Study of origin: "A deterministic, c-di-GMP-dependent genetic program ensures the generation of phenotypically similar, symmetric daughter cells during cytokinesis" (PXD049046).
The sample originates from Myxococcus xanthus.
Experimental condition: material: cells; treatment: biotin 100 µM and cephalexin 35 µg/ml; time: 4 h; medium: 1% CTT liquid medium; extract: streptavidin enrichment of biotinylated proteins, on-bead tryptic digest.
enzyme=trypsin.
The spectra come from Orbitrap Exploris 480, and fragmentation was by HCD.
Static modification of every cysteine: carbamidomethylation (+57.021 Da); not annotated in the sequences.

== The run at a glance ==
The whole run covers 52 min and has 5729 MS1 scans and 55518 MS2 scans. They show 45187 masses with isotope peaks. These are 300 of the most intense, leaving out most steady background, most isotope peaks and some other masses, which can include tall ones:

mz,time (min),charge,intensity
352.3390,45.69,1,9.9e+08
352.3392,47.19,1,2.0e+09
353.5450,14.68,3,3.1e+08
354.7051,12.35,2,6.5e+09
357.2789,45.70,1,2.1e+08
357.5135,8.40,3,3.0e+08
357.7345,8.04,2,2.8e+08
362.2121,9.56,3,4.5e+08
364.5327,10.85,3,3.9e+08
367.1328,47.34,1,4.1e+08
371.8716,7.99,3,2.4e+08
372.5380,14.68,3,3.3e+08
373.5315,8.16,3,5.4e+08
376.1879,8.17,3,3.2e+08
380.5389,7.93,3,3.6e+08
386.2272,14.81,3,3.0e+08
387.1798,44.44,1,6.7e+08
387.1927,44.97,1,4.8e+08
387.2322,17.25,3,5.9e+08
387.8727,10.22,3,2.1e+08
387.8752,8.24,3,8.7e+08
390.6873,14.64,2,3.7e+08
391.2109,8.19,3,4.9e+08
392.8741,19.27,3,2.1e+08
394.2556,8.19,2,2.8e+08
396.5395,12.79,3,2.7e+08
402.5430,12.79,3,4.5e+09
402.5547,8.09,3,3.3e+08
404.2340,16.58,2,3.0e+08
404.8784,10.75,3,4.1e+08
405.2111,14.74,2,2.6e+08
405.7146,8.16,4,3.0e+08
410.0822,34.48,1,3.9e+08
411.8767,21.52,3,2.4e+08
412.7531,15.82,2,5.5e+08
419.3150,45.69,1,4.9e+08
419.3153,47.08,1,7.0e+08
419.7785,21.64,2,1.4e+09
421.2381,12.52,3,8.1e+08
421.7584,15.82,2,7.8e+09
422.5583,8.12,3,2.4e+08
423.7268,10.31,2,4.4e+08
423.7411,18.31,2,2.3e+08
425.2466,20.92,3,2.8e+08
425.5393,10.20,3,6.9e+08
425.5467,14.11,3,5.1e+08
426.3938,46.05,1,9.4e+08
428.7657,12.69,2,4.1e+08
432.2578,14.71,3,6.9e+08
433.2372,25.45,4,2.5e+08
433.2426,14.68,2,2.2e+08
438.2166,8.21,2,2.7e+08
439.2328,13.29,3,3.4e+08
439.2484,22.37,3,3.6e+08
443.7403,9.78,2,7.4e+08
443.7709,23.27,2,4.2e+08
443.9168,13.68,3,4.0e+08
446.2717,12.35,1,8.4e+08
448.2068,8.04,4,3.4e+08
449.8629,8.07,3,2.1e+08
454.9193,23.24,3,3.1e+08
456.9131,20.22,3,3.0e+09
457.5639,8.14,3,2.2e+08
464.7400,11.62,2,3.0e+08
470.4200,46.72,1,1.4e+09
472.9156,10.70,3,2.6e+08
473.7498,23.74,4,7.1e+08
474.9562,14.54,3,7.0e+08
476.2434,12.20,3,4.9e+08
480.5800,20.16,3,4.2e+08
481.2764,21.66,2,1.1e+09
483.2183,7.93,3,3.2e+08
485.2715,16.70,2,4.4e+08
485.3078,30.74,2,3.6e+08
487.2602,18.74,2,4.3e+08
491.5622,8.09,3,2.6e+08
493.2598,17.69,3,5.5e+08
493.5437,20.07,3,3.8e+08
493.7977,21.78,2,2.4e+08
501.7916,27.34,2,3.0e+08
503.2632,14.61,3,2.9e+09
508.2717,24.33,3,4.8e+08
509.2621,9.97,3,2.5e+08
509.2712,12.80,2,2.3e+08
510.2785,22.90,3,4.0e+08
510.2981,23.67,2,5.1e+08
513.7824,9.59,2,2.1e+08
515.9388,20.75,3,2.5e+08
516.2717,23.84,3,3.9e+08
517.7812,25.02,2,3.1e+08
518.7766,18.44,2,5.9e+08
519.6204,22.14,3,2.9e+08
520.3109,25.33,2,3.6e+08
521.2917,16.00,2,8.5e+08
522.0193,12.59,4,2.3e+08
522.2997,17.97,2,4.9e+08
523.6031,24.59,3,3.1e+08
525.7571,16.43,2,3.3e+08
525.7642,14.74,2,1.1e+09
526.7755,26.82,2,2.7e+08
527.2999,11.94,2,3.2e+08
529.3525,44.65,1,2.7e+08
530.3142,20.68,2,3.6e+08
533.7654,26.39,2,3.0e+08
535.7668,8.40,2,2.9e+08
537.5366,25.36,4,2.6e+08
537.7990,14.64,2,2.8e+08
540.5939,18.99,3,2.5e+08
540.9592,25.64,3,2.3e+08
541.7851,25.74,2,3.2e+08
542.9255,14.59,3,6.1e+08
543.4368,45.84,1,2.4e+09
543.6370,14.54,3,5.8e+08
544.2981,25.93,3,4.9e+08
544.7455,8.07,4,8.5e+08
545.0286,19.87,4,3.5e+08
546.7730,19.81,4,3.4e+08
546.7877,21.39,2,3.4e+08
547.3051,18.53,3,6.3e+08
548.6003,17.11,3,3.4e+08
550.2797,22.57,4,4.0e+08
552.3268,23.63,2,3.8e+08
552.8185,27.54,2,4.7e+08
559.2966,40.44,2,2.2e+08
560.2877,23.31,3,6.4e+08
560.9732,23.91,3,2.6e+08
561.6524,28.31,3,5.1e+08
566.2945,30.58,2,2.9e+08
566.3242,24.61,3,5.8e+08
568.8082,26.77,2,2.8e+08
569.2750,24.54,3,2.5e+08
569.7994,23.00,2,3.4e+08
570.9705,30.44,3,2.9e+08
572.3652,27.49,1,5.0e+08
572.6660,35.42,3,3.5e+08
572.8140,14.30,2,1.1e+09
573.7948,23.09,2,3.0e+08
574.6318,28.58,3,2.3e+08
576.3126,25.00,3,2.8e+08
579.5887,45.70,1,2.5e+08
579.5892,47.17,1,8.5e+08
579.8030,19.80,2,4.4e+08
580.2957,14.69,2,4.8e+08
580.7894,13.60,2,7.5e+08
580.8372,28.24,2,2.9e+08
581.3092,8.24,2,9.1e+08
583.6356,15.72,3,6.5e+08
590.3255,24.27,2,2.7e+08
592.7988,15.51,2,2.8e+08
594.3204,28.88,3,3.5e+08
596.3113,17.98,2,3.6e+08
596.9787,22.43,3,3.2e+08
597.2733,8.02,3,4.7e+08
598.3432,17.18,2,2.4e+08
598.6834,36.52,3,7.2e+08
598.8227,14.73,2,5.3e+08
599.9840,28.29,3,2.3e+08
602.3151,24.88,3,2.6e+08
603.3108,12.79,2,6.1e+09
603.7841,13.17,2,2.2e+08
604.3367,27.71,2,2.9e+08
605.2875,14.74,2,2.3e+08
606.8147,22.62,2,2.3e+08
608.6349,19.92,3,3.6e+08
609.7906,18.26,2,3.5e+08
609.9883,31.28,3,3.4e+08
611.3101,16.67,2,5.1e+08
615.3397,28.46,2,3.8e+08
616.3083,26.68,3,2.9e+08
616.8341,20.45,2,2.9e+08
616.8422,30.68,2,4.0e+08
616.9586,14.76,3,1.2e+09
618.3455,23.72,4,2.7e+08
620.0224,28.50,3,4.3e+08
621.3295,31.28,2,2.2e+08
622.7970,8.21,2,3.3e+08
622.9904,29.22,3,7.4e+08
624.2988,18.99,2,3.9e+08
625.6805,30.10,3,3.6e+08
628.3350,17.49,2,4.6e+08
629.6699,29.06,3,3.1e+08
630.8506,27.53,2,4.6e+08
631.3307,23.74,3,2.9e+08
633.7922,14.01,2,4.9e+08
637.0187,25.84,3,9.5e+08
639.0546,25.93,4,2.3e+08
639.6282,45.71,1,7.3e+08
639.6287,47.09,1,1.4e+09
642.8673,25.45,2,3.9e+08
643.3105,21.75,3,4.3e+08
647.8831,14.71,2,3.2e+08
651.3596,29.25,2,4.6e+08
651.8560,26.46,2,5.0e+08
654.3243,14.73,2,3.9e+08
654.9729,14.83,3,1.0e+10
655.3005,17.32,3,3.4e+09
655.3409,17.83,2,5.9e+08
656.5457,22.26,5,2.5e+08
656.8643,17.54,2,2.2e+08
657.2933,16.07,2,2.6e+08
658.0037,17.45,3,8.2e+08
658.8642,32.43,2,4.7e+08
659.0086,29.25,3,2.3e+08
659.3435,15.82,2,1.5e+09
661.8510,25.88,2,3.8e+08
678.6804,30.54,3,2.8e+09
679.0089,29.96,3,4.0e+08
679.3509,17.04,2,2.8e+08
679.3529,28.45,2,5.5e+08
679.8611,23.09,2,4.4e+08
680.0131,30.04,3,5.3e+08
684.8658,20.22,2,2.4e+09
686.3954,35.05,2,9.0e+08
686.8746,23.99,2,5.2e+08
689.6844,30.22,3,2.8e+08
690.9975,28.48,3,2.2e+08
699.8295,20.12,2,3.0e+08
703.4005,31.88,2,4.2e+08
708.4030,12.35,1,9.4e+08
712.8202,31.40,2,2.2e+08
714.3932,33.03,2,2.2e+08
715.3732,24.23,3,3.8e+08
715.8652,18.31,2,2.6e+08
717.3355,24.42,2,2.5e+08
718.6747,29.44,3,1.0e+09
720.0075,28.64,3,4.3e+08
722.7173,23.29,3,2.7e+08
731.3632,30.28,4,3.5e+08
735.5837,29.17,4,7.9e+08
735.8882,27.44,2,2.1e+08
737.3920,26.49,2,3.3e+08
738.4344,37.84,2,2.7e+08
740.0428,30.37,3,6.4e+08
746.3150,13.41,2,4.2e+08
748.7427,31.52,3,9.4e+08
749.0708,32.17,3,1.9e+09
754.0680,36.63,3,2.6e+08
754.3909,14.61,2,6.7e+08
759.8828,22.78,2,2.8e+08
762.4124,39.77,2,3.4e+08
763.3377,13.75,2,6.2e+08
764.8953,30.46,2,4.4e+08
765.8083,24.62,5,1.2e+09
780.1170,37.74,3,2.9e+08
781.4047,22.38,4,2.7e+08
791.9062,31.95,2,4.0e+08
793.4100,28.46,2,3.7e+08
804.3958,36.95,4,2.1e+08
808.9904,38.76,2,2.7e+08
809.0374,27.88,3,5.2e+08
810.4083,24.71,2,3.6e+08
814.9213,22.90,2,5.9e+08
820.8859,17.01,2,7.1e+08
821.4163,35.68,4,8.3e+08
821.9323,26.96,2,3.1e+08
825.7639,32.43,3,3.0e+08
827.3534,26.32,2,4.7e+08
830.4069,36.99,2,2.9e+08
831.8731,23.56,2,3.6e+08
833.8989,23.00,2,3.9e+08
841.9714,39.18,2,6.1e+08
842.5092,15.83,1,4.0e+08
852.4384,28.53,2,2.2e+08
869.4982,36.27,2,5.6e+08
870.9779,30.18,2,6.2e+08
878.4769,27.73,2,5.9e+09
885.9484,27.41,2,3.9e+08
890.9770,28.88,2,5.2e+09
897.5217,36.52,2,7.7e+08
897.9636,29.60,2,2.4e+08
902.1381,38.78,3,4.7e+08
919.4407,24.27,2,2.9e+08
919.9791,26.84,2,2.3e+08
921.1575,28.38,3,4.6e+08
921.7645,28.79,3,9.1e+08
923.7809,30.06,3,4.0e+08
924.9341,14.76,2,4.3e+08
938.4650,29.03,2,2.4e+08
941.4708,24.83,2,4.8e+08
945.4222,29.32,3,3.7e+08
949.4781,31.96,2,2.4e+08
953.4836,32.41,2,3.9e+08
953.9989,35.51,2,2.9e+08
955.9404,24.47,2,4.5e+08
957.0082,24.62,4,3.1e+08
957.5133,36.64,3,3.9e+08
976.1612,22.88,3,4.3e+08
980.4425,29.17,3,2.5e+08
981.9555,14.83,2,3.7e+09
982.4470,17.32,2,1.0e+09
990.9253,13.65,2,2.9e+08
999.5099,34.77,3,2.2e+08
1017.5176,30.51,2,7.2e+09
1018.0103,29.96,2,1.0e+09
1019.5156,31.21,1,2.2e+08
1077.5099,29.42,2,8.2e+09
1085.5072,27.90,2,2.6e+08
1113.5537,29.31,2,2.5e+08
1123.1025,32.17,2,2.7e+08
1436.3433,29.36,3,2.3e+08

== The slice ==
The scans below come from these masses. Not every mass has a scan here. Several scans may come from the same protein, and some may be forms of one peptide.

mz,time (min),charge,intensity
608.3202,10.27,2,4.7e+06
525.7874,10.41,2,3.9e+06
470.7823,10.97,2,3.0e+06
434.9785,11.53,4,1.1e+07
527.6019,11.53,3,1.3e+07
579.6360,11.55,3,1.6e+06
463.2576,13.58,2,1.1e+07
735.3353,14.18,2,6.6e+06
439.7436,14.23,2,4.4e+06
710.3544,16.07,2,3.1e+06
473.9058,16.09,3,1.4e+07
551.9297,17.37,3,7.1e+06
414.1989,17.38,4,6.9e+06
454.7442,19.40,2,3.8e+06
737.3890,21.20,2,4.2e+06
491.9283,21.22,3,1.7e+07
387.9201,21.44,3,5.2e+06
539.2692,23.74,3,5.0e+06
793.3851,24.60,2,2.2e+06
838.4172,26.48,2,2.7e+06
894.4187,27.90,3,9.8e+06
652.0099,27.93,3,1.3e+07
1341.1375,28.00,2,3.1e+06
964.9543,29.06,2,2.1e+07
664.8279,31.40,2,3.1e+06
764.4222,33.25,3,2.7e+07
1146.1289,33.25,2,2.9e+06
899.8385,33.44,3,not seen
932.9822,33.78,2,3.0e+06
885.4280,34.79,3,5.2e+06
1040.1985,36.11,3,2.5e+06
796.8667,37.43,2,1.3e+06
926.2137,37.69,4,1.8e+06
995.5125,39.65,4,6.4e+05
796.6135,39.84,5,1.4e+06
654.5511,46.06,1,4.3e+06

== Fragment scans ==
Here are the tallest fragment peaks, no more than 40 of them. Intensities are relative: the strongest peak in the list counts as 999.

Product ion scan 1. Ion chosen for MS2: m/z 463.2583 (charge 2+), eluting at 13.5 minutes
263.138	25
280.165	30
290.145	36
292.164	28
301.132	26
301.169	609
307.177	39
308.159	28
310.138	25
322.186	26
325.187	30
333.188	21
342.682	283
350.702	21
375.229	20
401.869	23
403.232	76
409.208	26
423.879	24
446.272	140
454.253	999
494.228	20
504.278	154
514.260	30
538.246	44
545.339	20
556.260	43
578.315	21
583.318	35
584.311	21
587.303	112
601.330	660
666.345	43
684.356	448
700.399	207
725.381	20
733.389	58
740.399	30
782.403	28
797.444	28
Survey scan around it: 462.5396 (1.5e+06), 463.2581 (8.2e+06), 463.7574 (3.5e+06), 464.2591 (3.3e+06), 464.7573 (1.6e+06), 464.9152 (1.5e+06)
Proposed sequence: QPVPTLDR - 0.99
Assignments:
y2 +DR 290.145
y3 +L 403.232
y4 +T 504.278
y5 +P 601.330
y5^2+ 301.169
y6 +V 700.399
y6^2+ 350.702
y7 +P 797.444
b3 +QPV 325.187
y5-H2O 583.318
y5-H2O^2+ 292.164
b3-H2O 307.177
b3-NH3 308.159
b7-H2O 733.389
prec-H2O^2+ 454.253

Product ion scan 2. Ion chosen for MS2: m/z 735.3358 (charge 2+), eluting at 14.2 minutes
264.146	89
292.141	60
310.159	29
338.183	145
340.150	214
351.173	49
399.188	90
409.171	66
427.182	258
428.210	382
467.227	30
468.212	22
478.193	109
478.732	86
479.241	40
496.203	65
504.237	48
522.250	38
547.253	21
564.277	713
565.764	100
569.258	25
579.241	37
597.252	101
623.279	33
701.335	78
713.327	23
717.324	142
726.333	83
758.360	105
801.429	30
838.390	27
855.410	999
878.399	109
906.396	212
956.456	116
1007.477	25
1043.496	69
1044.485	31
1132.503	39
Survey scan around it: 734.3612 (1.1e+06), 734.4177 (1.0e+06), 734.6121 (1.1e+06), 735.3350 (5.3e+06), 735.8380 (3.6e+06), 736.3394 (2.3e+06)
Proposed sequence: (pyro)-QLDSSTPGHPEYR - 0.99
Assignments:
y2 +YR 338.183
y3 +E 467.227
y4 +P 564.277
y5 +H 701.335
y6 +G 758.360
y7 +P 855.410
y7^2+ 428.210
y8 +T 956.456
y8^2+ 478.732
y9 +S 1043.496
y9^2+ 522.250
y10^2+ +S 565.764
y11^2+ +D 623.279
b3 +(pyro)-QLD 340.150
b4 +S 427.182
b9 906.396
y4-NH3 547.253
y7-NH3 838.390
b4-H2O 409.171
b5-H2O 496.203
b6-H2O 597.252
a4 399.188
a9 878.399
prec-H2O^2+ 726.333
int. PGH 292.141

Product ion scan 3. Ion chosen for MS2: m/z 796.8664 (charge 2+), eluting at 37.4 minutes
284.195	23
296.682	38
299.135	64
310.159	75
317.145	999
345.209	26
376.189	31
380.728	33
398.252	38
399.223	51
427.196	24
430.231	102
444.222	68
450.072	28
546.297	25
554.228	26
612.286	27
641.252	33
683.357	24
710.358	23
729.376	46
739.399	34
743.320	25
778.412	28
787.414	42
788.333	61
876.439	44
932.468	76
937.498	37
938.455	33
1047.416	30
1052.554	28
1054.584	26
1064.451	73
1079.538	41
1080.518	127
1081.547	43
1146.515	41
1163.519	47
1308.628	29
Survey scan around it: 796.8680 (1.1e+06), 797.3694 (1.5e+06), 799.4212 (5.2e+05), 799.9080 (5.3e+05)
Proposed sequence: FDFTNYFEVIPSN - 0.80
Assignments:
y3 +PSN 317.145
y4 +I 430.231
b6 788.333
b8 +FE 1064.451
b9 +V 1163.519
y3-H2O 299.135
y7-H2O 787.414
b8-NH3 1047.416
int. FEV 376.189
int. NYFE 554.228

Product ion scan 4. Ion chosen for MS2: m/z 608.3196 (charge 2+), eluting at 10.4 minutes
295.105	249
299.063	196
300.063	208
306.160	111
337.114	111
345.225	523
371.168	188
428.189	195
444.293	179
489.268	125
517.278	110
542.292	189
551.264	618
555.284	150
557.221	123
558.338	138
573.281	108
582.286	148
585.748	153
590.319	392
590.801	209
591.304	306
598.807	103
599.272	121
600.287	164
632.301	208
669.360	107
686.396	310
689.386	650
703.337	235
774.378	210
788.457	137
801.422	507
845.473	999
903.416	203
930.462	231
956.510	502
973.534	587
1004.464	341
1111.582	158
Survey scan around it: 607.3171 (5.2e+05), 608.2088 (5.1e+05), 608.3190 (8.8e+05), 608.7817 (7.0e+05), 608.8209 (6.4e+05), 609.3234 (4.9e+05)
Proposed sequence: NQQGVVTNEVK - 0.99
Assignments:
y4 489.268
y5 +T 590.319
y6 +V 689.386
y7 +V 788.457
y8 +G 845.473
y9 +Q 973.534
b3 +NQQ 371.168
b4 +G 428.189
y9-NH3 956.510
y10-H2O^2+ 542.292
Probable second peptide in the scan: GDNEDQNVGIR (2+), giving y3 345.225, y4 444.293, y5 558.338, y6 686.396, y7 801.422, y8 930.462

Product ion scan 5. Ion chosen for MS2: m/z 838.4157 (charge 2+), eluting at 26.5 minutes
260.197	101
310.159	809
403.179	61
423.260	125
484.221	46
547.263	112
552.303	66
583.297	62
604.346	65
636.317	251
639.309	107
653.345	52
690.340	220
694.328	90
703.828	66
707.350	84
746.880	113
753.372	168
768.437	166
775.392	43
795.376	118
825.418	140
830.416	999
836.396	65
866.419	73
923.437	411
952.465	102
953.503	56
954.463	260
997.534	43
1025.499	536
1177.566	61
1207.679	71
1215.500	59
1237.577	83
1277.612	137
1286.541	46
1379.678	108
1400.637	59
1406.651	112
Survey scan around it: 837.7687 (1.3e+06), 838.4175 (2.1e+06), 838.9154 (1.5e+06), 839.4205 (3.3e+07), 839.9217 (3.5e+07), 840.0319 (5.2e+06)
Proposed sequence: VAVEK(bio)GATFGWER - 0.90
Assignments:
y4 547.263
y5 +F 694.328
y6 +T 795.376
y7 +A 866.419
y8 +G 923.437
y9 +K(bio) 1277.612
y9^2+ 639.309
y10 +E 1406.651
y10^2+ 703.828
y11^2+ +V 753.372

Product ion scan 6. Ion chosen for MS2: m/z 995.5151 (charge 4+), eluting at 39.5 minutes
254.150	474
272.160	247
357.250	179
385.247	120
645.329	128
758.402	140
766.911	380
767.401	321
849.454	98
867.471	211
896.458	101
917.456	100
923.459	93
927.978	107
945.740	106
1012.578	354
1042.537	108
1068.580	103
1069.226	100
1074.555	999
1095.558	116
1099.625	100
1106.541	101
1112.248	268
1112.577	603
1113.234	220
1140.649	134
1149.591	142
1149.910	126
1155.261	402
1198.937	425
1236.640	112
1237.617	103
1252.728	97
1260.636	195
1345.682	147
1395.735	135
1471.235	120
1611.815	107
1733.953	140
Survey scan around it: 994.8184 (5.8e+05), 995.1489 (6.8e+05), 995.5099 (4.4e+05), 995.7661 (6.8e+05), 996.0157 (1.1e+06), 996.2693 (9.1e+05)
Proposed sequence: LSALMELPAIHIFTHDSIGVGEDGPTHQPVEQLASLR - 0.90
Assignments:
y9 1012.578
y10 +Q 1140.649
y14^2+ 766.911
y17^2+ +GED 917.456
y21^2+ 1095.558
y25^2+ 1345.682
y30^3+ 1074.555
y31^3+ +L 1112.248
y32^3+ +E 1155.261
y33^3+ +M 1198.937
y34^3+ +L 1236.640
b3 +LSA 272.160
b4 +L 385.247
b6 +ME 645.329
b7 +L 758.402
b3-H2O 254.150
a4 357.250
y31^3+ M+1 1112.577

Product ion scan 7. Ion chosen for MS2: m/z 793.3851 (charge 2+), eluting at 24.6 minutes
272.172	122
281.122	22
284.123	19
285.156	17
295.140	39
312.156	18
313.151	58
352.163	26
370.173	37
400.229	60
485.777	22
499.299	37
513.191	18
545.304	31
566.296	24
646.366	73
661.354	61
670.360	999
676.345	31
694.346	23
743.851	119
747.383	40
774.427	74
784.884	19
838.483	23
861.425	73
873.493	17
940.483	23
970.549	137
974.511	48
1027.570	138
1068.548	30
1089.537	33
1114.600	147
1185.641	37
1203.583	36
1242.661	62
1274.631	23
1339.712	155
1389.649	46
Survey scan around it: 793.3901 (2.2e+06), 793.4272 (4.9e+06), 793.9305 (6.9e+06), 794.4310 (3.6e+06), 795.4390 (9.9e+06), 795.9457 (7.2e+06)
Proposed sequence: VPDANDLNAMGEALR - 0.99
Assignments:
y5 545.304
y6 +M 676.345
y7 +A 747.383
y8 +N 861.425
y9 +L 974.511
y10 +D 1089.537
y11 +N 1203.583
y13 +DA 1389.649
y14^2+ +P 743.851
b3 +VPD 312.156
Probable second peptide in the scan: FVPGASGPVQFVQPR (2+), giving y2 272.172, y3 400.229, y4 499.299, y5 646.366, y6 774.427, y7 873.493, y8 970.549, y9 1027.570, y10 1114.600, y11 1185.641, y12 1242.661, y13 1339.712

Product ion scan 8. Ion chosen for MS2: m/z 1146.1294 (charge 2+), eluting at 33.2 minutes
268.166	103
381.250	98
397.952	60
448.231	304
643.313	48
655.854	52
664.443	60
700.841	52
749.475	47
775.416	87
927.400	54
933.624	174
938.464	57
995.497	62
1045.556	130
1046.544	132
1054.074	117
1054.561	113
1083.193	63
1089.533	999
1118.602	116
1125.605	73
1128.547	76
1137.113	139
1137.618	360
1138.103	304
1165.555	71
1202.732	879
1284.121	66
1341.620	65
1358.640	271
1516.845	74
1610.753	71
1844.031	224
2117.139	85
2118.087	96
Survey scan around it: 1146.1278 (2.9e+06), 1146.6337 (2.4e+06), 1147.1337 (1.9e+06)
Proposed sequence: AIPGIIVLRPGDANEVVESWR - 0.90
Assignments:
y3 +SWR 448.231
y6 +VVE 775.416
y9 +ANE 1089.533
y12 +PGD 1358.640
y19^2+ 1054.074
b7 664.443
b9 +LR 933.624
b12 +PGD 1202.732
b15 +ANE 1516.845
b18 +VVE 1844.031
b20 +SW 2117.139
y12-NH3 1341.620
y19-NH3^2+ 1045.556
prec-H2O^2+ 1137.113
prec-NH3^2+ 1137.618
int. IPG 268.166
int. IPGI 381.250

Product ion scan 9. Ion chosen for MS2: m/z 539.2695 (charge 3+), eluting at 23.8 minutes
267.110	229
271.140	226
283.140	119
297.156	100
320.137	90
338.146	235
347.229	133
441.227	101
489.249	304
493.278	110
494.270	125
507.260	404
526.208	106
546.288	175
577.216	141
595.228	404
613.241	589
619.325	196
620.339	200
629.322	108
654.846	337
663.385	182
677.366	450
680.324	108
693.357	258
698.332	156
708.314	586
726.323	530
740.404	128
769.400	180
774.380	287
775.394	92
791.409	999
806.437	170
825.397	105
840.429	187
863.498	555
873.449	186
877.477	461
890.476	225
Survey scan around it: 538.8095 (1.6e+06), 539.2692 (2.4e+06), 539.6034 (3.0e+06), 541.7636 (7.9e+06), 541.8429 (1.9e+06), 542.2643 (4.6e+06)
Proposed sequence: EHAMGSIVNGLCLSK - 0.99
Assignments:
y3 +LSK 347.229
y4 +C 507.260
y5 +L 620.339
y6 +G 677.366
y7 +N 791.409
y8 +V 890.476
b2 +EH 267.110
b3 +A 338.146
b5 +MG 526.208
b6 +S 613.241
b7 +I 726.323
b8 +V 825.397
y4-H2O 489.249
y7-NH3 774.380
y8-NH3 873.449
y9-H2O^2+ 493.278
b3-H2O 320.137
b6-H2O 595.228
b7-H2O 708.314
a7 698.332
int. VNG 271.140

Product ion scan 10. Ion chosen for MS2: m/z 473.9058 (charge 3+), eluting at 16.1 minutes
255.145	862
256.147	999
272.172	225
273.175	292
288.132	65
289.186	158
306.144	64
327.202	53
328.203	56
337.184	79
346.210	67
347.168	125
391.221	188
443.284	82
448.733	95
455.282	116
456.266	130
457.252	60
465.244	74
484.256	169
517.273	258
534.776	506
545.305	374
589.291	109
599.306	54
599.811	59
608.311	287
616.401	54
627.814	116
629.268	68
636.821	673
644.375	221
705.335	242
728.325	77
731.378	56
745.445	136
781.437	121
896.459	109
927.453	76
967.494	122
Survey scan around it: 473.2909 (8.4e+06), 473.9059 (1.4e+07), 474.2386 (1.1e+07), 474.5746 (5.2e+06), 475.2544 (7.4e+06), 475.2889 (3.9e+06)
Proposed sequence: FGFTADHVAQQAK - 0.99
Assignments:
y3 +QAK 346.210
y5 +AQ 545.305
y6 +V 644.375
y7 +H 781.437
y7^2+ 391.221
y8 +D 896.459
y8^2+ 448.733
y9 +A 967.494
y9^2+ 484.256
y10^2+ +T 534.776
y11^2+ +F 608.311
y12^2+ +G 636.821
y11-H2O^2+ 599.306
y12-H2O^2+ 627.814
int. GFT 306.144
y11-H2O^2+ M+1 599.811

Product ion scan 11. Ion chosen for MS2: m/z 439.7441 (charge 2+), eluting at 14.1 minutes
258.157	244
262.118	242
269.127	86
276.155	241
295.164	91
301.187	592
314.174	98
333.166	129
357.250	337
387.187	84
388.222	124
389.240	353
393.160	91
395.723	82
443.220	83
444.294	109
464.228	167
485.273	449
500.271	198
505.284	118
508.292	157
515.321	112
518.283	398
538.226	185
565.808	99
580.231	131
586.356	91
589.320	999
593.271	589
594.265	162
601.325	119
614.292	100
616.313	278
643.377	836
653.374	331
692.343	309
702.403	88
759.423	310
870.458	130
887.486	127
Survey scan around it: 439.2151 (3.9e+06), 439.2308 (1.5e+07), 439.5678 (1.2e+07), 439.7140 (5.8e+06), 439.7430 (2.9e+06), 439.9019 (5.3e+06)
Proposed sequence: SFGASAPLK with an M+1 precursor - 0.75; or SFGASAPIK with an M+1 precursor - 0.20
Leucine and isoleucine cannot be told apart here.
Assignments under the best match:
y3 +PLK 357.250
y5 +SA 515.321
y6 +A 586.356
y7 +G 643.377
y8^2+ +F 395.723

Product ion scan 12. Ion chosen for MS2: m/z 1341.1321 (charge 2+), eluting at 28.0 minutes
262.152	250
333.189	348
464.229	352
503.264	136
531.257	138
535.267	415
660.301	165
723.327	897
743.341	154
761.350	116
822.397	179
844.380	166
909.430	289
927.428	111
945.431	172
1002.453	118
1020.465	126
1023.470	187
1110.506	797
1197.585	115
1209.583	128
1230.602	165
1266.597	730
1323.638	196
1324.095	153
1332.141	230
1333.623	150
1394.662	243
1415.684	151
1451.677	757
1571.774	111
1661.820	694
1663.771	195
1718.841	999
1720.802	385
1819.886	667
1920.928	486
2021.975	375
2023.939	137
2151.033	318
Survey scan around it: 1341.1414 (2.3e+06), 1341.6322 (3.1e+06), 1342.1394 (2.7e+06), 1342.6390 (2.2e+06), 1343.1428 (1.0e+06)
Proposed sequence: WTSGVETTTGPLGQGVSNSVGMAMASR - 0.99
Assignments:
y2 +SR 262.152
y3 +A 333.189
y4 +M 464.229
y5 +A 535.267
y7 +GM 723.327
y8 +V 822.397
y9 +S 909.430
y10 +N 1023.470
y11 +S 1110.506
y12 +V 1209.583
y13 +G 1266.597
y14 +Q 1394.662
y15 +G 1451.677
y17 +PL 1661.820
y18 +G 1718.841
y19 +T 1819.886
y20 +T 1920.928
y21 +T 2021.975
y22 +E 2151.033
y25^2+ +SGV 1197.585
b5 531.257
b6 +E 660.301
b7 +T 761.350
b10 +TTG 1020.465
b12 +PL 1230.602
b14 +GQ 1415.684
b16 +GV 1571.774
b7-H2O 743.341
b8-H2O 844.380
b9-H2O 945.431
b10-H2O 1002.453
a5 503.264
prec-H2O^2+ 1332.141

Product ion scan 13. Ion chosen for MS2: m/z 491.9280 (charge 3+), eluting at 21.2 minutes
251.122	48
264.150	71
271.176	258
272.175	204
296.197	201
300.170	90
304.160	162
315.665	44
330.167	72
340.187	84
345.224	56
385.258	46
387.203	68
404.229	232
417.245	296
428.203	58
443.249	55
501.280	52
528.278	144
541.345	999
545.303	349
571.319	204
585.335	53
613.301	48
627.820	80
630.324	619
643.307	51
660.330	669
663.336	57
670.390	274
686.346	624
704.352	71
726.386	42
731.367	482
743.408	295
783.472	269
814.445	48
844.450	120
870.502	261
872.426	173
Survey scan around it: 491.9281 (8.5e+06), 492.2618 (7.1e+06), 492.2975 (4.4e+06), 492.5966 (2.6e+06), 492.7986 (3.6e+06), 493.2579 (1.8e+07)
Proposed sequence: KQFPELADQLER - 0.99
Assignments:
y2 +ER 304.160
y3 +L 417.245
y4 +Q 545.303
y5 +D 660.330
y6 +A 731.367
y7 +L 844.450
b3 +KQF 404.229
b4 +P 501.280
b5 +E 630.324
b5^2+ 315.665
b6 +L 743.408
b7 +A 814.445
y4-NH3 528.278
y4-H2O^2+ 264.150
y5-NH3 643.307
b3-NH3 387.203
b5-NH3 613.301
b6-NH3 726.386
int. PEL 340.187
Probable second peptide in the scan: LSLEPVAVR (2+), giving y3 345.224, b4 443.249, y5 541.345, y6 670.390, y7 783.472, y8 870.502

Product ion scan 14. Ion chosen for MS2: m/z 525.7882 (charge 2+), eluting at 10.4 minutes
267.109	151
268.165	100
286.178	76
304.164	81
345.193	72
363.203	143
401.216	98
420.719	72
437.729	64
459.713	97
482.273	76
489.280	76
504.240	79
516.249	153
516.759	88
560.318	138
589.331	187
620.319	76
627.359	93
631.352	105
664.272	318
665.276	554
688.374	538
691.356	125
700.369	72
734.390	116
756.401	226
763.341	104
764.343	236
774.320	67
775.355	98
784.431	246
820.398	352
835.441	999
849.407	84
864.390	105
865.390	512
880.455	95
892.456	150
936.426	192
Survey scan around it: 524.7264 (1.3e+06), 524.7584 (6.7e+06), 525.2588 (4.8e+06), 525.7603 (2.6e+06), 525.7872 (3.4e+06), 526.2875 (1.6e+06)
Proposed sequence: SKFGAASGVAR - 0.99
Assignments:
y5 489.280
y6 +A 560.318
y7 +A 631.352
y8 +G 688.374
y9 +F 835.441
y10^2+ +K 482.273
b3 +SKF 363.203
b3-H2O 345.193
Probable second peptide in the scan: LATVCEEAR (2+), giving b3 286.178, y4 504.240, y5 664.272, y6 763.341, y7 864.390

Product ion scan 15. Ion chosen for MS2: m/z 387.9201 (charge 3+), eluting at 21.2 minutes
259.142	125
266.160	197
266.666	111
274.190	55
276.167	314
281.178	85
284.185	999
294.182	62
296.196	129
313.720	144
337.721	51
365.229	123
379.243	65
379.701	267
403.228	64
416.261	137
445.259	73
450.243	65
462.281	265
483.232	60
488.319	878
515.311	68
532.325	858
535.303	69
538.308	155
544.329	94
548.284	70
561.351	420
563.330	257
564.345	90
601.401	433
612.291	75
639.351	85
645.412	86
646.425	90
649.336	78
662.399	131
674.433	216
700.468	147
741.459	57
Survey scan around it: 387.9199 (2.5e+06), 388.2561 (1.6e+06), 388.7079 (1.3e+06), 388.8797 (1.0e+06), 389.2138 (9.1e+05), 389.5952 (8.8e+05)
Proposed sequence: KHPVVLVLTR - 0.99
Assignments:
y2 +TR 276.167
y4 +VL 488.319
y5 +L 601.401
y6 +V 700.468
b2 +KH 266.160
b4 +PV 462.281
b5 +V 561.351
b5^2+ 281.178
b6 +L 674.433
b6^2+ 337.721
y2-NH3 259.142
b4-NH3 445.259
b5-NH3 544.329
int. PVV 296.196

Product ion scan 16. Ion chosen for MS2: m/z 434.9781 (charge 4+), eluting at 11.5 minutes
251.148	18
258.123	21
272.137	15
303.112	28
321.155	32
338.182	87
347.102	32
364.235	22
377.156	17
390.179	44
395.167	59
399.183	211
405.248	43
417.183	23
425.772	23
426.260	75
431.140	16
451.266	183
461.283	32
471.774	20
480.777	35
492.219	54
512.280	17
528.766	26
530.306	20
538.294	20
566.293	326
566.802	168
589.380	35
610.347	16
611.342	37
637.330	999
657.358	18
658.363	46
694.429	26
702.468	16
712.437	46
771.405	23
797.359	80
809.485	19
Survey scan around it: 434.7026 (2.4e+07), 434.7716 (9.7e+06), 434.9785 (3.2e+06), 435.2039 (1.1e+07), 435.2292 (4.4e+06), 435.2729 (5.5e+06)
Proposed sequence: AHGEPLGDEEIKGTKR - 0.99
Assignments:
y4 461.283
y5 +K 589.380
y6 +I 702.468
y8^2+ +EE 480.777
y9^2+ +D 538.294
y10^2+ +G 566.802
b4 395.167
b5 +P 492.219
y8-H2O^2+ 471.774
b4-H2O 377.156
Probable second peptide in the scan: ACADIYR (2+), giving b3 303.112, y2 338.182, y3 451.266, y4 566.293, y5 637.330, y6 797.359

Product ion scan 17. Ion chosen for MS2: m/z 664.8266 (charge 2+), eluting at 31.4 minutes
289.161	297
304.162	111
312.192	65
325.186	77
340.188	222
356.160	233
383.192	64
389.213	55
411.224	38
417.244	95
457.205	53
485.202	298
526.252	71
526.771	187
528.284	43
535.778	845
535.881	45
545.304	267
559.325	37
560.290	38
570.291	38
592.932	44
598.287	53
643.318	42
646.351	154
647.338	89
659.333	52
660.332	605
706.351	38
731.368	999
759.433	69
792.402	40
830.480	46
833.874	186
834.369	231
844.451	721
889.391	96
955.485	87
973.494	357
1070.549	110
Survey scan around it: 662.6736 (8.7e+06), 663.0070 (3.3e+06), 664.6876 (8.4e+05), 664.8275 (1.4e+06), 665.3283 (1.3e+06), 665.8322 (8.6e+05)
Relative to scan 13, the neutral mass is about 145.12 Da lighter. Recurring here: scan 13's y2, y3, y4, y5, y6 and y7. Moved by the same mass: that scan's b4 to 356.160 (b3 here), b5 to 485.202 (b4 here), b6 to 598.287 (b5 here).
Proposed sequence: (pyro)-QFPELADQLER - 0.99
Assignments:
y2 +ER 304.162
y3 +L 417.244
y4 +Q 545.304
y5 +D 660.332
y6 +A 731.368
y7 +L 844.451
y8 +E 973.494
y9 +P 1070.549
y9^2+ 535.778
b3 +(pyro)-QFP 356.160
b4 +E 485.202
b5 +L 598.287
y8-H2O 955.485
y9-H2O^2+ 526.771
a4 457.205
a5 570.291
int. PEL 340.188
int. PELA 411.224
int. PELAD 526.252

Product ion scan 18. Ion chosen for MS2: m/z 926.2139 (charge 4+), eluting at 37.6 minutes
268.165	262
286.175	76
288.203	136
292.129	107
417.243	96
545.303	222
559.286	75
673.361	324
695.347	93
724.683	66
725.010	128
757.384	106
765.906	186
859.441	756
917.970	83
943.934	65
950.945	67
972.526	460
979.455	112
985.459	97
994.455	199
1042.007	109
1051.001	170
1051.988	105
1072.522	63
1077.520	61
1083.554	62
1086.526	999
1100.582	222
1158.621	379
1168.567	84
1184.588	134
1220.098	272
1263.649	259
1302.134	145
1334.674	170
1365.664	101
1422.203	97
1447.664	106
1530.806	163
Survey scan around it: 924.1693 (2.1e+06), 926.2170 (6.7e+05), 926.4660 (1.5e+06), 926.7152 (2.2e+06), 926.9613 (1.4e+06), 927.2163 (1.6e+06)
Proposed sequence: TLAMDAVQQAHSGHPGAPMSLAPVAYQLWQQELR - 0.90
Assignments:
y2 +LR 288.203
y3 +E 417.243
y4 +Q 545.303
y5 +Q 673.361
y6 +W 859.441
y7 +L 972.526
y8 +Q 1100.582
y9 +Y 1263.649
y10 +A 1334.674
y12 +PV 1530.806
y12^2+ 765.906
b3 +TLA 286.175
b14 1447.664
b19^2+ 950.945
b20^2+ +S 994.455
b21^2+ +L 1051.001
b22^2+ +A 1086.526
b22^3+ 724.683
b24^2+ +PV 1184.588
b25^2+ +A 1220.098
b27^2+ +YQ 1365.664
b28^2+ +L 1422.203
y8-NH3 1083.554
y12-NH3^2+ 757.384
b3-H2O 268.165
b20-H2O^2+ 985.459
b21-H2O^2+ 1042.007
b22-H2O^2+ 1077.520
int. YQ 292.129
int. PVAYQ 559.286

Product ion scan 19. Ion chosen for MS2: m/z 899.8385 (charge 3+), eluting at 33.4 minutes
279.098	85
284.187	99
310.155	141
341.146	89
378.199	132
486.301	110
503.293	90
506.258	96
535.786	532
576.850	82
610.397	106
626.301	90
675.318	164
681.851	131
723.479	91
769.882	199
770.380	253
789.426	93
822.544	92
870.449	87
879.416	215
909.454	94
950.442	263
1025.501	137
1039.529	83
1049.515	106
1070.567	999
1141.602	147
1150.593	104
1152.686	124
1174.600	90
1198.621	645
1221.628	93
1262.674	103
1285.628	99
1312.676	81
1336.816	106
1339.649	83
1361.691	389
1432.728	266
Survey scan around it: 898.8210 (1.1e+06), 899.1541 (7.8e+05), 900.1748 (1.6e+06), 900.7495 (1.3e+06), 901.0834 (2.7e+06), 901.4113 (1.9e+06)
Proposed sequence: GKPTLIIVTTQIAYGAPK(bio)LQGSSK - 0.40
Assignments:
y4 378.199
y5 +Q 506.258
y8 +PK(bio)L 1070.567
y8^2+ 535.786
y9 +A 1141.602
y10 +G 1198.621
y11 +Y 1361.691
y12 +A 1432.728
b6 610.397
b7 +I 723.479
b8 +V 822.544
b11 +TTQ 1152.686
b11^2+ 576.850
b13 +IA 1336.816

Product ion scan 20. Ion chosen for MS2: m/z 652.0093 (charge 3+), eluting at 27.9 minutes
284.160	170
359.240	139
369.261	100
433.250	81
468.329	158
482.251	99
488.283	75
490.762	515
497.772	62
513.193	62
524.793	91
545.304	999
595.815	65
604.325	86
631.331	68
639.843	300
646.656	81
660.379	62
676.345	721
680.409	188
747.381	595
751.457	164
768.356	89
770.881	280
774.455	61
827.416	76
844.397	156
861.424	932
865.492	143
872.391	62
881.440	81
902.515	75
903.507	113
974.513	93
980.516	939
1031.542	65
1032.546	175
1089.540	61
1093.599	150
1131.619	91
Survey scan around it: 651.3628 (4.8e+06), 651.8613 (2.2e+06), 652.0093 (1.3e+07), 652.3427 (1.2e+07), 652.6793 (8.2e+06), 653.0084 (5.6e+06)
Against scan 7, the neutral mass is about 368.25 Da heavier. The peaks in common include scan 7's y5, y6, y7, y8, y9 and y10. Shifted by that mass: that scan's b3 to 680.409 (b6 here).
Proposed sequence: VLRVPDANDLNAMGEALR - 0.99
Assignments:
y3 +ALR 359.240
y4 +E 488.283
y5 +G 545.304
y6 +M 676.345
y7 +A 747.381
y8 +N 861.424
y9 +L 974.513
y10 +D 1089.540
b3 +VLR 369.261
b4 +V 468.329
b6 +PD 680.409
b8 +AN 865.492
b8^2+ 433.250
b9 +D 980.516
b9^2+ 490.762
b10 +L 1093.599
b11^2+ +N 604.325
b12^2+ +A 639.843
y8-NH3 844.397
b9-NH3^2+ 482.251
b11-NH3^2+ 595.815
b12-NH3^2+ 631.331
int. PDAND 513.193

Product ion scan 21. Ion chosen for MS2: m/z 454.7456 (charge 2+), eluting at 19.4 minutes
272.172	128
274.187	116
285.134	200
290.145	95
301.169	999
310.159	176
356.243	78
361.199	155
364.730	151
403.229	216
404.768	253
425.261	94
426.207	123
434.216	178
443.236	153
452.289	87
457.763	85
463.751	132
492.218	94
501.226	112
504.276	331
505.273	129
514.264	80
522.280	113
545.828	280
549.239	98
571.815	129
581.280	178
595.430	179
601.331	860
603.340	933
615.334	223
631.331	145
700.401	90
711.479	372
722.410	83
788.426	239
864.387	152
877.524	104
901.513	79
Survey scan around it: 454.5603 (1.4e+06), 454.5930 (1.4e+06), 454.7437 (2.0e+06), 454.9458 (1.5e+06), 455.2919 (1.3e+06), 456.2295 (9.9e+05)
Relative to scan 1, the neutral mass is about 17.03 Da lighter. The peaks in common include scan 1's y2, y3, y4, y5, y5^2+ and y6.
Proposed sequence: (pyro)-QPVPTLDR - 0.99
Assignments:
y2 +DR 290.145
y3 +L 403.229
y4 +T 504.276
y5 +P 601.331
y5^2+ 301.169
y6 +V 700.401

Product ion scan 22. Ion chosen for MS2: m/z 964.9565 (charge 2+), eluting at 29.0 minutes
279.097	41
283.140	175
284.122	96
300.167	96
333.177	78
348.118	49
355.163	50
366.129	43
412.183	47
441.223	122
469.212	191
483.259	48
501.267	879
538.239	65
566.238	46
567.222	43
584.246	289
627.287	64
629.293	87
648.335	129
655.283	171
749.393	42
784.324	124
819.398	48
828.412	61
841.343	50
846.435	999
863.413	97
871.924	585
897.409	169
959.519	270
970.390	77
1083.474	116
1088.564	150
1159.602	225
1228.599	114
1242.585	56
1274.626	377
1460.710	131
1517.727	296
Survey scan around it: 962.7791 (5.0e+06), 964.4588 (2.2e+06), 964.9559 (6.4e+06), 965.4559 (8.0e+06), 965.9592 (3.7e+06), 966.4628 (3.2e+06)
Proposed sequence: DAPQGWDAELPTFPADAK - 0.99
Assignments:
y3 +DAK 333.177
y5 +PA 501.267
y6 +F 648.335
y8 +PT 846.435
y9 +L 959.519
y10 +E 1088.564
y11 +A 1159.602
y12 +D 1274.626
y13 +W 1460.710
y14 +G 1517.727
y16^2+ +PQ 871.924
b3 +DAP 284.122
b4 +Q 412.183
b6 +GW 655.283
b8 +DA 841.343
b9 +E 970.390
b10 +L 1083.474
y5-H2O 483.259
y16-NH3^2+ 863.413
a6 627.287
int. PQG 283.140
int. PADA 355.163
int. PQGWD 584.246
int. PTFPAD 629.293

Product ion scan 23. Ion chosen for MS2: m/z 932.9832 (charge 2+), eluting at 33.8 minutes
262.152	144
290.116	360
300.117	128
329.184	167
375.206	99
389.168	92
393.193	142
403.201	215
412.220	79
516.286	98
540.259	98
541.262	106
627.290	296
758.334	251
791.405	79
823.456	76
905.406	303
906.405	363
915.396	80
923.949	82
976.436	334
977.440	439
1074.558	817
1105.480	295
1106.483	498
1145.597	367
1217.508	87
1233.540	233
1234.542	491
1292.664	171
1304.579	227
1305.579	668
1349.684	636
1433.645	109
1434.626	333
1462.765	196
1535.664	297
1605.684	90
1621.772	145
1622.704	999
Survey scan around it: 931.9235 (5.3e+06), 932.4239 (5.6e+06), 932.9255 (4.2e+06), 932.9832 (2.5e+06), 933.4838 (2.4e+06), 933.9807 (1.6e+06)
Proposed sequence: TGMLLGFAPAEQFNLQK - 0.90
Assignments:
y9 1074.558
y10 +A 1145.597
y11 +F 1292.664
y12 +G 1349.684
y13 +L 1462.765
b3 +TGM 290.116
b4 +L 403.201
b5 +L 516.286
b8 +GFA 791.405
a4 375.206
Probable second peptide in the scan: LQSTEAQEAFMSFMSR (2+), giving y2 262.152, b3 329.184, y3 393.193, y4 540.259, y5 627.290, y6 758.334, y7 905.406, y8 976.436, y9 1105.480, y10 1233.540, y11 1304.579

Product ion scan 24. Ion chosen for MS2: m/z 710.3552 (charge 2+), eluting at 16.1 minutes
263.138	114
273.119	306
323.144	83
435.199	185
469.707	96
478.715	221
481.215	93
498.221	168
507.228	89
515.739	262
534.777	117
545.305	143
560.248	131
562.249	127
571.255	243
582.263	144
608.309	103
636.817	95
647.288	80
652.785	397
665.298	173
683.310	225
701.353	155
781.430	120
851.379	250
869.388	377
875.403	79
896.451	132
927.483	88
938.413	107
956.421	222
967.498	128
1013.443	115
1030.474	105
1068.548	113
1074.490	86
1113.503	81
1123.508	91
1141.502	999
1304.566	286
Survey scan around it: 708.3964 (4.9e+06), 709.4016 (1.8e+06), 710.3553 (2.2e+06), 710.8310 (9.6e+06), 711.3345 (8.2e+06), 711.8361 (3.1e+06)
The same neutral mass as scan 10, at another charge and at about the same time. Shared peaks include that scan's y5, y7, y8, y9, y10^2+, y11^2+ and y12^2+.
Proposed sequence: FGFTADHVAQQAK - 0.99
Assignments:
y5 545.305
y7 +HV 781.430
y8 +D 896.451
y9 +A 967.498
y10 +T 1068.548
y10^2+ 534.777
y11^2+ +F 608.309
y12^2+ +G 636.817
b8 875.403
b10 +AQ 1074.490
b4-H2O 435.199
prec-H2O^2+ 701.353

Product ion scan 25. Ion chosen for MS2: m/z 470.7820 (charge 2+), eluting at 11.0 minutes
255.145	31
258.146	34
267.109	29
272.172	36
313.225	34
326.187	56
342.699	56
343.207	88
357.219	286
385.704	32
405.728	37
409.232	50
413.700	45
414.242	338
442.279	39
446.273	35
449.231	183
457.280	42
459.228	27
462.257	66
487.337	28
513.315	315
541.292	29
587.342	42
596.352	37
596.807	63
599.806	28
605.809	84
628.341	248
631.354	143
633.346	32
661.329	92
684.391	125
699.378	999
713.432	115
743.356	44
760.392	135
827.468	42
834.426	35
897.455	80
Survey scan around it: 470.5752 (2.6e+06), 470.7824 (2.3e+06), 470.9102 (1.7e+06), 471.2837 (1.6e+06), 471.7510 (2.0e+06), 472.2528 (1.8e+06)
Proposed sequence: LKADGIPAR - 0.98
Assignments:
y3 +PAR 343.207
y5 +GI 513.315
y6 +D 628.341
y7 +A 699.378
y8 +K 827.468
y8^2+ 414.242
b3 +LKA 313.225
y3-NH3 326.187
y8-NH3^2+ 405.728
Probable second peptide in the scan: AQEAIHEGQSLAR (3+), giving y4 446.273, y6 631.354, y7 760.392, y8 897.455

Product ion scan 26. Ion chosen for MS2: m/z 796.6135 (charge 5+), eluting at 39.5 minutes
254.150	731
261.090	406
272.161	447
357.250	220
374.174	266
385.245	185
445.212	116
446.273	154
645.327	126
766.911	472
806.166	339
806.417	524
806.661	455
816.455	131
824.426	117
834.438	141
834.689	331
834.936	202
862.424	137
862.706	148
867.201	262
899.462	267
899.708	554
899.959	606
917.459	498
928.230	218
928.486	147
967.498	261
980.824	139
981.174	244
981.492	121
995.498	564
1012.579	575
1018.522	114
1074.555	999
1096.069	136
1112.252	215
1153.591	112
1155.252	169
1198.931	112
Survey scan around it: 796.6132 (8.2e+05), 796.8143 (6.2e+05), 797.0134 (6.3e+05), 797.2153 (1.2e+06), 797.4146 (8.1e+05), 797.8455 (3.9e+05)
Same neutral mass as scan 6, in a different charge state and at about the same time. Shared peaks include that scan's b6, y9, y14^2+, y17^2+, y30^3+, y31^3+, y32^3+ and y33^3+.
Proposed sequence: LSALMELPAIHIFTHDSIGVGEDGPTHQPVEQLASLR - 0.90
Assignments:
y4 446.273
y7 +EQL 816.455
y9 +PV 1012.579
y14^2+ 766.911
y15^2+ +D 824.426
y17^2+ +GE 917.459
y19^2+ +GV 995.498
y27^3+ 980.824
y28^3+ +I 1018.522
y30^3+ +PA 1074.555
y31^3+ +L 1112.252
y32^3+ +E 1155.252
y33^3+ +M 1198.931
b3 +LSA 272.161
b4 +L 385.245
b6 +ME 645.327
b3-H2O 254.150
a4 357.250
int. ME 261.090
int. LME 374.174
int. ALME 445.212

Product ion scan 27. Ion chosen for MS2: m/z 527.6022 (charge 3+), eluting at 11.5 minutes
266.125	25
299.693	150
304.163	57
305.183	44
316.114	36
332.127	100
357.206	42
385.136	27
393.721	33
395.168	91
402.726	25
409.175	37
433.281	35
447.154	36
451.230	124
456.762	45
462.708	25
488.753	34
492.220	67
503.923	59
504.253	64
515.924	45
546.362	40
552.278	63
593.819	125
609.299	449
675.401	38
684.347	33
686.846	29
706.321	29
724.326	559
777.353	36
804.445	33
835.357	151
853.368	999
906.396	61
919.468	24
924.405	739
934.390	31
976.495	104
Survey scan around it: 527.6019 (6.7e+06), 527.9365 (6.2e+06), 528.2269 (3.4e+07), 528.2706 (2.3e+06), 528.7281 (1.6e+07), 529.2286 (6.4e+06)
Relative to scan 16, this peptide measures about 156.10 Da lighter. Shared peaks include that scan's b4 and b5. Moved by the same mass, divided by the ion's charge: that scan's y4 to 305.183 (y3 here), y5 to 433.281 (y4 here), y6 to 546.362 (y5 here), y8^2+ to 402.726 (y7^2+ here), y10^2+ to 488.753 (y9^2+ here).
Proposed sequence: AHGEPLGDEEIKGTK - 0.99
Assignments:
y3 +GTK 305.183
y4 +K 433.281
y5 +I 546.362
y6 +E 675.401
y7 +E 804.445
y7^2+ 402.726
y8 +D 919.468
y9 +G 976.495
y9^2+ 488.753
y11^2+ +PL 593.819
y13^2+ +GE 686.846
y14^3+ +H 503.923
b3 +AHG 266.125
b4 +E 395.168
b5 +P 492.220
b8 +LGD 777.353
b9 +E 906.396
y7-H2O^2+ 393.721
y8-H2O^2+ 451.230
Probable second peptide in the scan: MAEDGTFER (2+), giving y2 304.163, b3 332.127, b4 447.154, y4 552.278, y5 609.299, y6 724.326, y7 853.368, y8 924.405

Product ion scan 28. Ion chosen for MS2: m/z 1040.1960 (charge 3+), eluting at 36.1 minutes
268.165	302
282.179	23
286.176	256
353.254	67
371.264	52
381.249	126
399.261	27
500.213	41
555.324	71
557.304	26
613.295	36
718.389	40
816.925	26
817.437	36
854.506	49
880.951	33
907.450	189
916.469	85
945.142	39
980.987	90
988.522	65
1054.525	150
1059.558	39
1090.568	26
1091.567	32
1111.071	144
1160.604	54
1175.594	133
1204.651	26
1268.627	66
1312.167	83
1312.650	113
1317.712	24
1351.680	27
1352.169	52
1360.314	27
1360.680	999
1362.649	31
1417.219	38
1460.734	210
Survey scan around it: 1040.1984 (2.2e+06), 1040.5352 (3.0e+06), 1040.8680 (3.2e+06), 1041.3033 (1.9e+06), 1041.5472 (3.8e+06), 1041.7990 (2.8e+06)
Proposed sequence: VVSLPSWELFEAQSQEYRDSVLPPSVR - 0.99
Assignments:
y5 555.324
y8 +SVL 854.506
y14^2+ 816.925
y15^2+ +Q 880.951
y16^2+ +A 916.469
y17^2+ +E 980.987
y18^2+ +F 1054.525
y19^2+ +L 1111.071
y20^2+ +E 1175.594
y21^2+ +W 1268.627
y22^2+ +S 1312.167
y23^2+ +P 1360.680
y24^2+ +L 1417.219
y24^3+ 945.142
y25^2+ +S 1460.734
b3 +VVS 286.176
b4 +L 399.261
y16-H2O^2+ 907.450
y23-H2O^2+ 1351.680
y23-NH3^2+ 1352.169
b3-H2O 268.165
b4-H2O 381.249
a4 371.264
int. PSWE 500.213
int. PSWEL 613.295

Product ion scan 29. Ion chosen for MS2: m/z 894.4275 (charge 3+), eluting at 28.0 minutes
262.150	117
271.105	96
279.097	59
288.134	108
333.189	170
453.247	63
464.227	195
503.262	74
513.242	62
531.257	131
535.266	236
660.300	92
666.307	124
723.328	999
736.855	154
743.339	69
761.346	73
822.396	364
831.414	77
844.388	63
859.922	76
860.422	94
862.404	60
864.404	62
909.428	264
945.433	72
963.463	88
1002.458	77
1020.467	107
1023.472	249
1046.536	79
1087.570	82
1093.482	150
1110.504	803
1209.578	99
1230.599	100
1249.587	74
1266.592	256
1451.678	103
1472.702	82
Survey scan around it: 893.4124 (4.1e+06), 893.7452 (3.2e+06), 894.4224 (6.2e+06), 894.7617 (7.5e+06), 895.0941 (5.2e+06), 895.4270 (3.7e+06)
The same neutral mass as scan 12, in a different charge state and at about the same time. Shared peaks include that scan's y7, y8, y9, y10, y11, y12, y13 and y15.
Proposed sequence: WTSGVETTTGPLGQGVSNSVGMAMASR - 0.99
Assignments:
y2 +SR 262.150
y3 +A 333.189
y4 +M 464.227
y5 +A 535.266
y6 +M 666.307
y7 +G 723.328
y8 +V 822.396
y9 +S 909.428
y10 +N 1023.472
y11 +S 1110.504
y12 +V 1209.578
y13 +G 1266.592
y15 +GQ 1451.678
y17^2+ +PL 831.414
y18^2+ +G 859.922
b2 +WT 288.134
b5 +SGV 531.257
b6 +E 660.300
b7 +T 761.346
b10 +TTG 1020.467
b12 +PL 1230.599
b15 +GQG 1472.702
y11-NH3 1093.482
b5-H2O 513.242
b7-H2O 743.339
b8-H2O 844.388
b9-H2O 945.433
b10-H2O 1002.458
a5 503.262
int. PLGQG 453.247
y18^2+ M+1 860.422

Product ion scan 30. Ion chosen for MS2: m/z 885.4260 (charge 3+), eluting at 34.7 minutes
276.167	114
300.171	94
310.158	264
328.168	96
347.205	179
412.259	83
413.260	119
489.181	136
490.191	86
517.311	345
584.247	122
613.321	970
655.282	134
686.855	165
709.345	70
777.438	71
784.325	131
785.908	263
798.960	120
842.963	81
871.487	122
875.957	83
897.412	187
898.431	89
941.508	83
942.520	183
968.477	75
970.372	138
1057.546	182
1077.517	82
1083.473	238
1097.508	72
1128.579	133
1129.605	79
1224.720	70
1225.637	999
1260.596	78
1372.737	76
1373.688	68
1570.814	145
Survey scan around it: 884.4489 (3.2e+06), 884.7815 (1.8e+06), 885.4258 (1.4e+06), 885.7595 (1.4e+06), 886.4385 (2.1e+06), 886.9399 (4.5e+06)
Proposed sequence: DAPQGWDAELPTFPADAK(bio)GLATR with an M+1 precursor - 0.90
Assignments:
y2 +TR 276.167
y3 +A 347.205
y5 +GL 517.311
y6 +K(bio) 871.487
y7 +A 942.520
y8 +D 1057.546
y9 +A 1128.579
y10 +P 1225.637
y10^2+ 613.321
y11^2+ +F 686.855
y13 +PT 1570.814
y13^2+ 785.908
b6 655.282
b10 1083.473
b19^2+ 1097.508
int. PQGWD 584.247

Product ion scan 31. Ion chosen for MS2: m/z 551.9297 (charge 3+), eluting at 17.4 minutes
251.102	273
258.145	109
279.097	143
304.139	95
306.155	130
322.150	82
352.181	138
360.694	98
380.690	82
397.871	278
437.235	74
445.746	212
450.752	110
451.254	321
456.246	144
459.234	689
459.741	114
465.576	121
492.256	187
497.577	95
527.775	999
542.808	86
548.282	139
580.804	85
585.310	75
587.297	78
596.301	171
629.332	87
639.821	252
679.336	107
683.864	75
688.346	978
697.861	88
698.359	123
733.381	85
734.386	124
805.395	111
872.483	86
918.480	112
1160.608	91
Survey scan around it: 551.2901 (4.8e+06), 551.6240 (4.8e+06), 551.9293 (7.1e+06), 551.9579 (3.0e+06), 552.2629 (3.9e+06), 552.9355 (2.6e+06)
Proposed sequence: YDPSHPIWPDRDR - 0.90
Assignments:
y8^2+ 527.775
y9^2+ +H 596.301
y10^2+ +S 639.821
y11^2+ +P 688.346
y11^3+ 459.234
y12^3+ +D 497.577
b2 +YD 279.097
y9-H2O^2+ 587.297
y11-H2O^2+ 679.336
a2 251.102
int. PSH-H2O 304.139
int. PSH 322.150

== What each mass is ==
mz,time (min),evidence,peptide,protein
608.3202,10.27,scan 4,NQQGVVTNEVK,"Peptidase, M16 (Pitrilysin) family (Q1DBU8)"
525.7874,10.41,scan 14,SKFGAASGVAR,tkt
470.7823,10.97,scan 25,LKADGIPAR,tkt
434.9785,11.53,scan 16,AHGEPLGDEEIKGTKR,tkt
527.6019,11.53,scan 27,AHGEPLGDEEIKGTK,tkt
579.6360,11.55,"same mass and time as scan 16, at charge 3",AHGEPLGDEEIKGTKR,tkt
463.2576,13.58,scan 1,QPVPTLDR,tkt
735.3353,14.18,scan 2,(pyro)-QLDSSTPGHPEYR,tkt
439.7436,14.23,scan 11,SFGASAPLK with an M+1 precursor (I or L uncertain),tkt
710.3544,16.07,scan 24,FGFTADHVAQQAK,tkt
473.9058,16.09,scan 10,FGFTADHVAQQAK,tkt
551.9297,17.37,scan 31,YDPSHPIWPDRDR,tkt
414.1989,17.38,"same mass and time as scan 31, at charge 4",YDPSHPIWPDRDR,tkt
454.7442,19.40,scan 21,(pyro)-QPVPTLDR,tkt
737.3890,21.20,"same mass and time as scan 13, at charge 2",KQFPELADQLER,tkt
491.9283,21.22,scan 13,KQFPELADQLER,tkt
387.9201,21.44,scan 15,KHPVVLVLTR,tkt
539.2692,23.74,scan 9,EHAMGSIVNGLCLSK,tkt
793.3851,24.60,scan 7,VPDANDLNAMGEALR,tkt
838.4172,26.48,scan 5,VAVEK(bio)GATFGWER,tkt
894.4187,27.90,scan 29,WTSGVETTTGPLGQGVSNSVGMAMASR,tkt
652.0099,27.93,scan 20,VLRVPDANDLNAMGEALR,tkt
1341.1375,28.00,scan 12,WTSGVETTTGPLGQGVSNSVGMAMASR,tkt
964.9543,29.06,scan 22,DAPQGWDAELPTFPADAK,tkt
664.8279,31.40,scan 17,(pyro)-QFPELADQLER,tkt
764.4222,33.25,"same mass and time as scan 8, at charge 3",AIPGIIVLRPGDANEVVESWR,tkt
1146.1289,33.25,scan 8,AIPGIIVLRPGDANEVVESWR,tkt
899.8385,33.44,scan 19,GKPTLIIVTTQIAYGAPK(bio)LQGSSK (only a guess),"tkt, if the peptide is right"
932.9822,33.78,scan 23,TGMLLGFAPAEQFNLQK,CENP-V/GFA domain-containing protein (Q1CZR1)
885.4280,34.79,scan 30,DAPQGWDAELPTFPADAK(bio)GLATR with an M+1 precursor,tkt
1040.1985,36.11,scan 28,VVSLPSWELFEAQSQEYRDSVLPPSVR,tkt
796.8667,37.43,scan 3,FDFTNYFEVIPSN (uncertain),"Peptidase, M16 (Pitrilysin) family (Q1DBU8), if the peptide is right"
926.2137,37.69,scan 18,TLAMDAVQQAHSGHPGAPMSLAPVAYQLWQQELR,tkt
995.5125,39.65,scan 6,LSALMELPAIHIFTHDSIGVGEDGPTHQPVEQLASLR,tkt
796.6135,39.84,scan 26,LSALMELPAIHIFTHDSIGVGEDGPTHQPVEQLASLR,tkt
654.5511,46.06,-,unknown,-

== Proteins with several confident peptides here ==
- Scans 1, 2, 5, 6, 7, 8, 9, 10, 11, 12, 13, 14, 15, 16, 17, 18, 20, 21, 22, 24, 25, 26, 27, 28, 29, 30 and 31: 23 peptides of Transketolase (tkt, Q1CVV7). These scans cover residues 16-62, 108-147, 228-245, 276-291, 335-346, 351-373, 427-441, 462-519, 526-554, 588-623, 626-638, 651-659 and 665-677 of its 687 residues. Scan 19 may belong here too.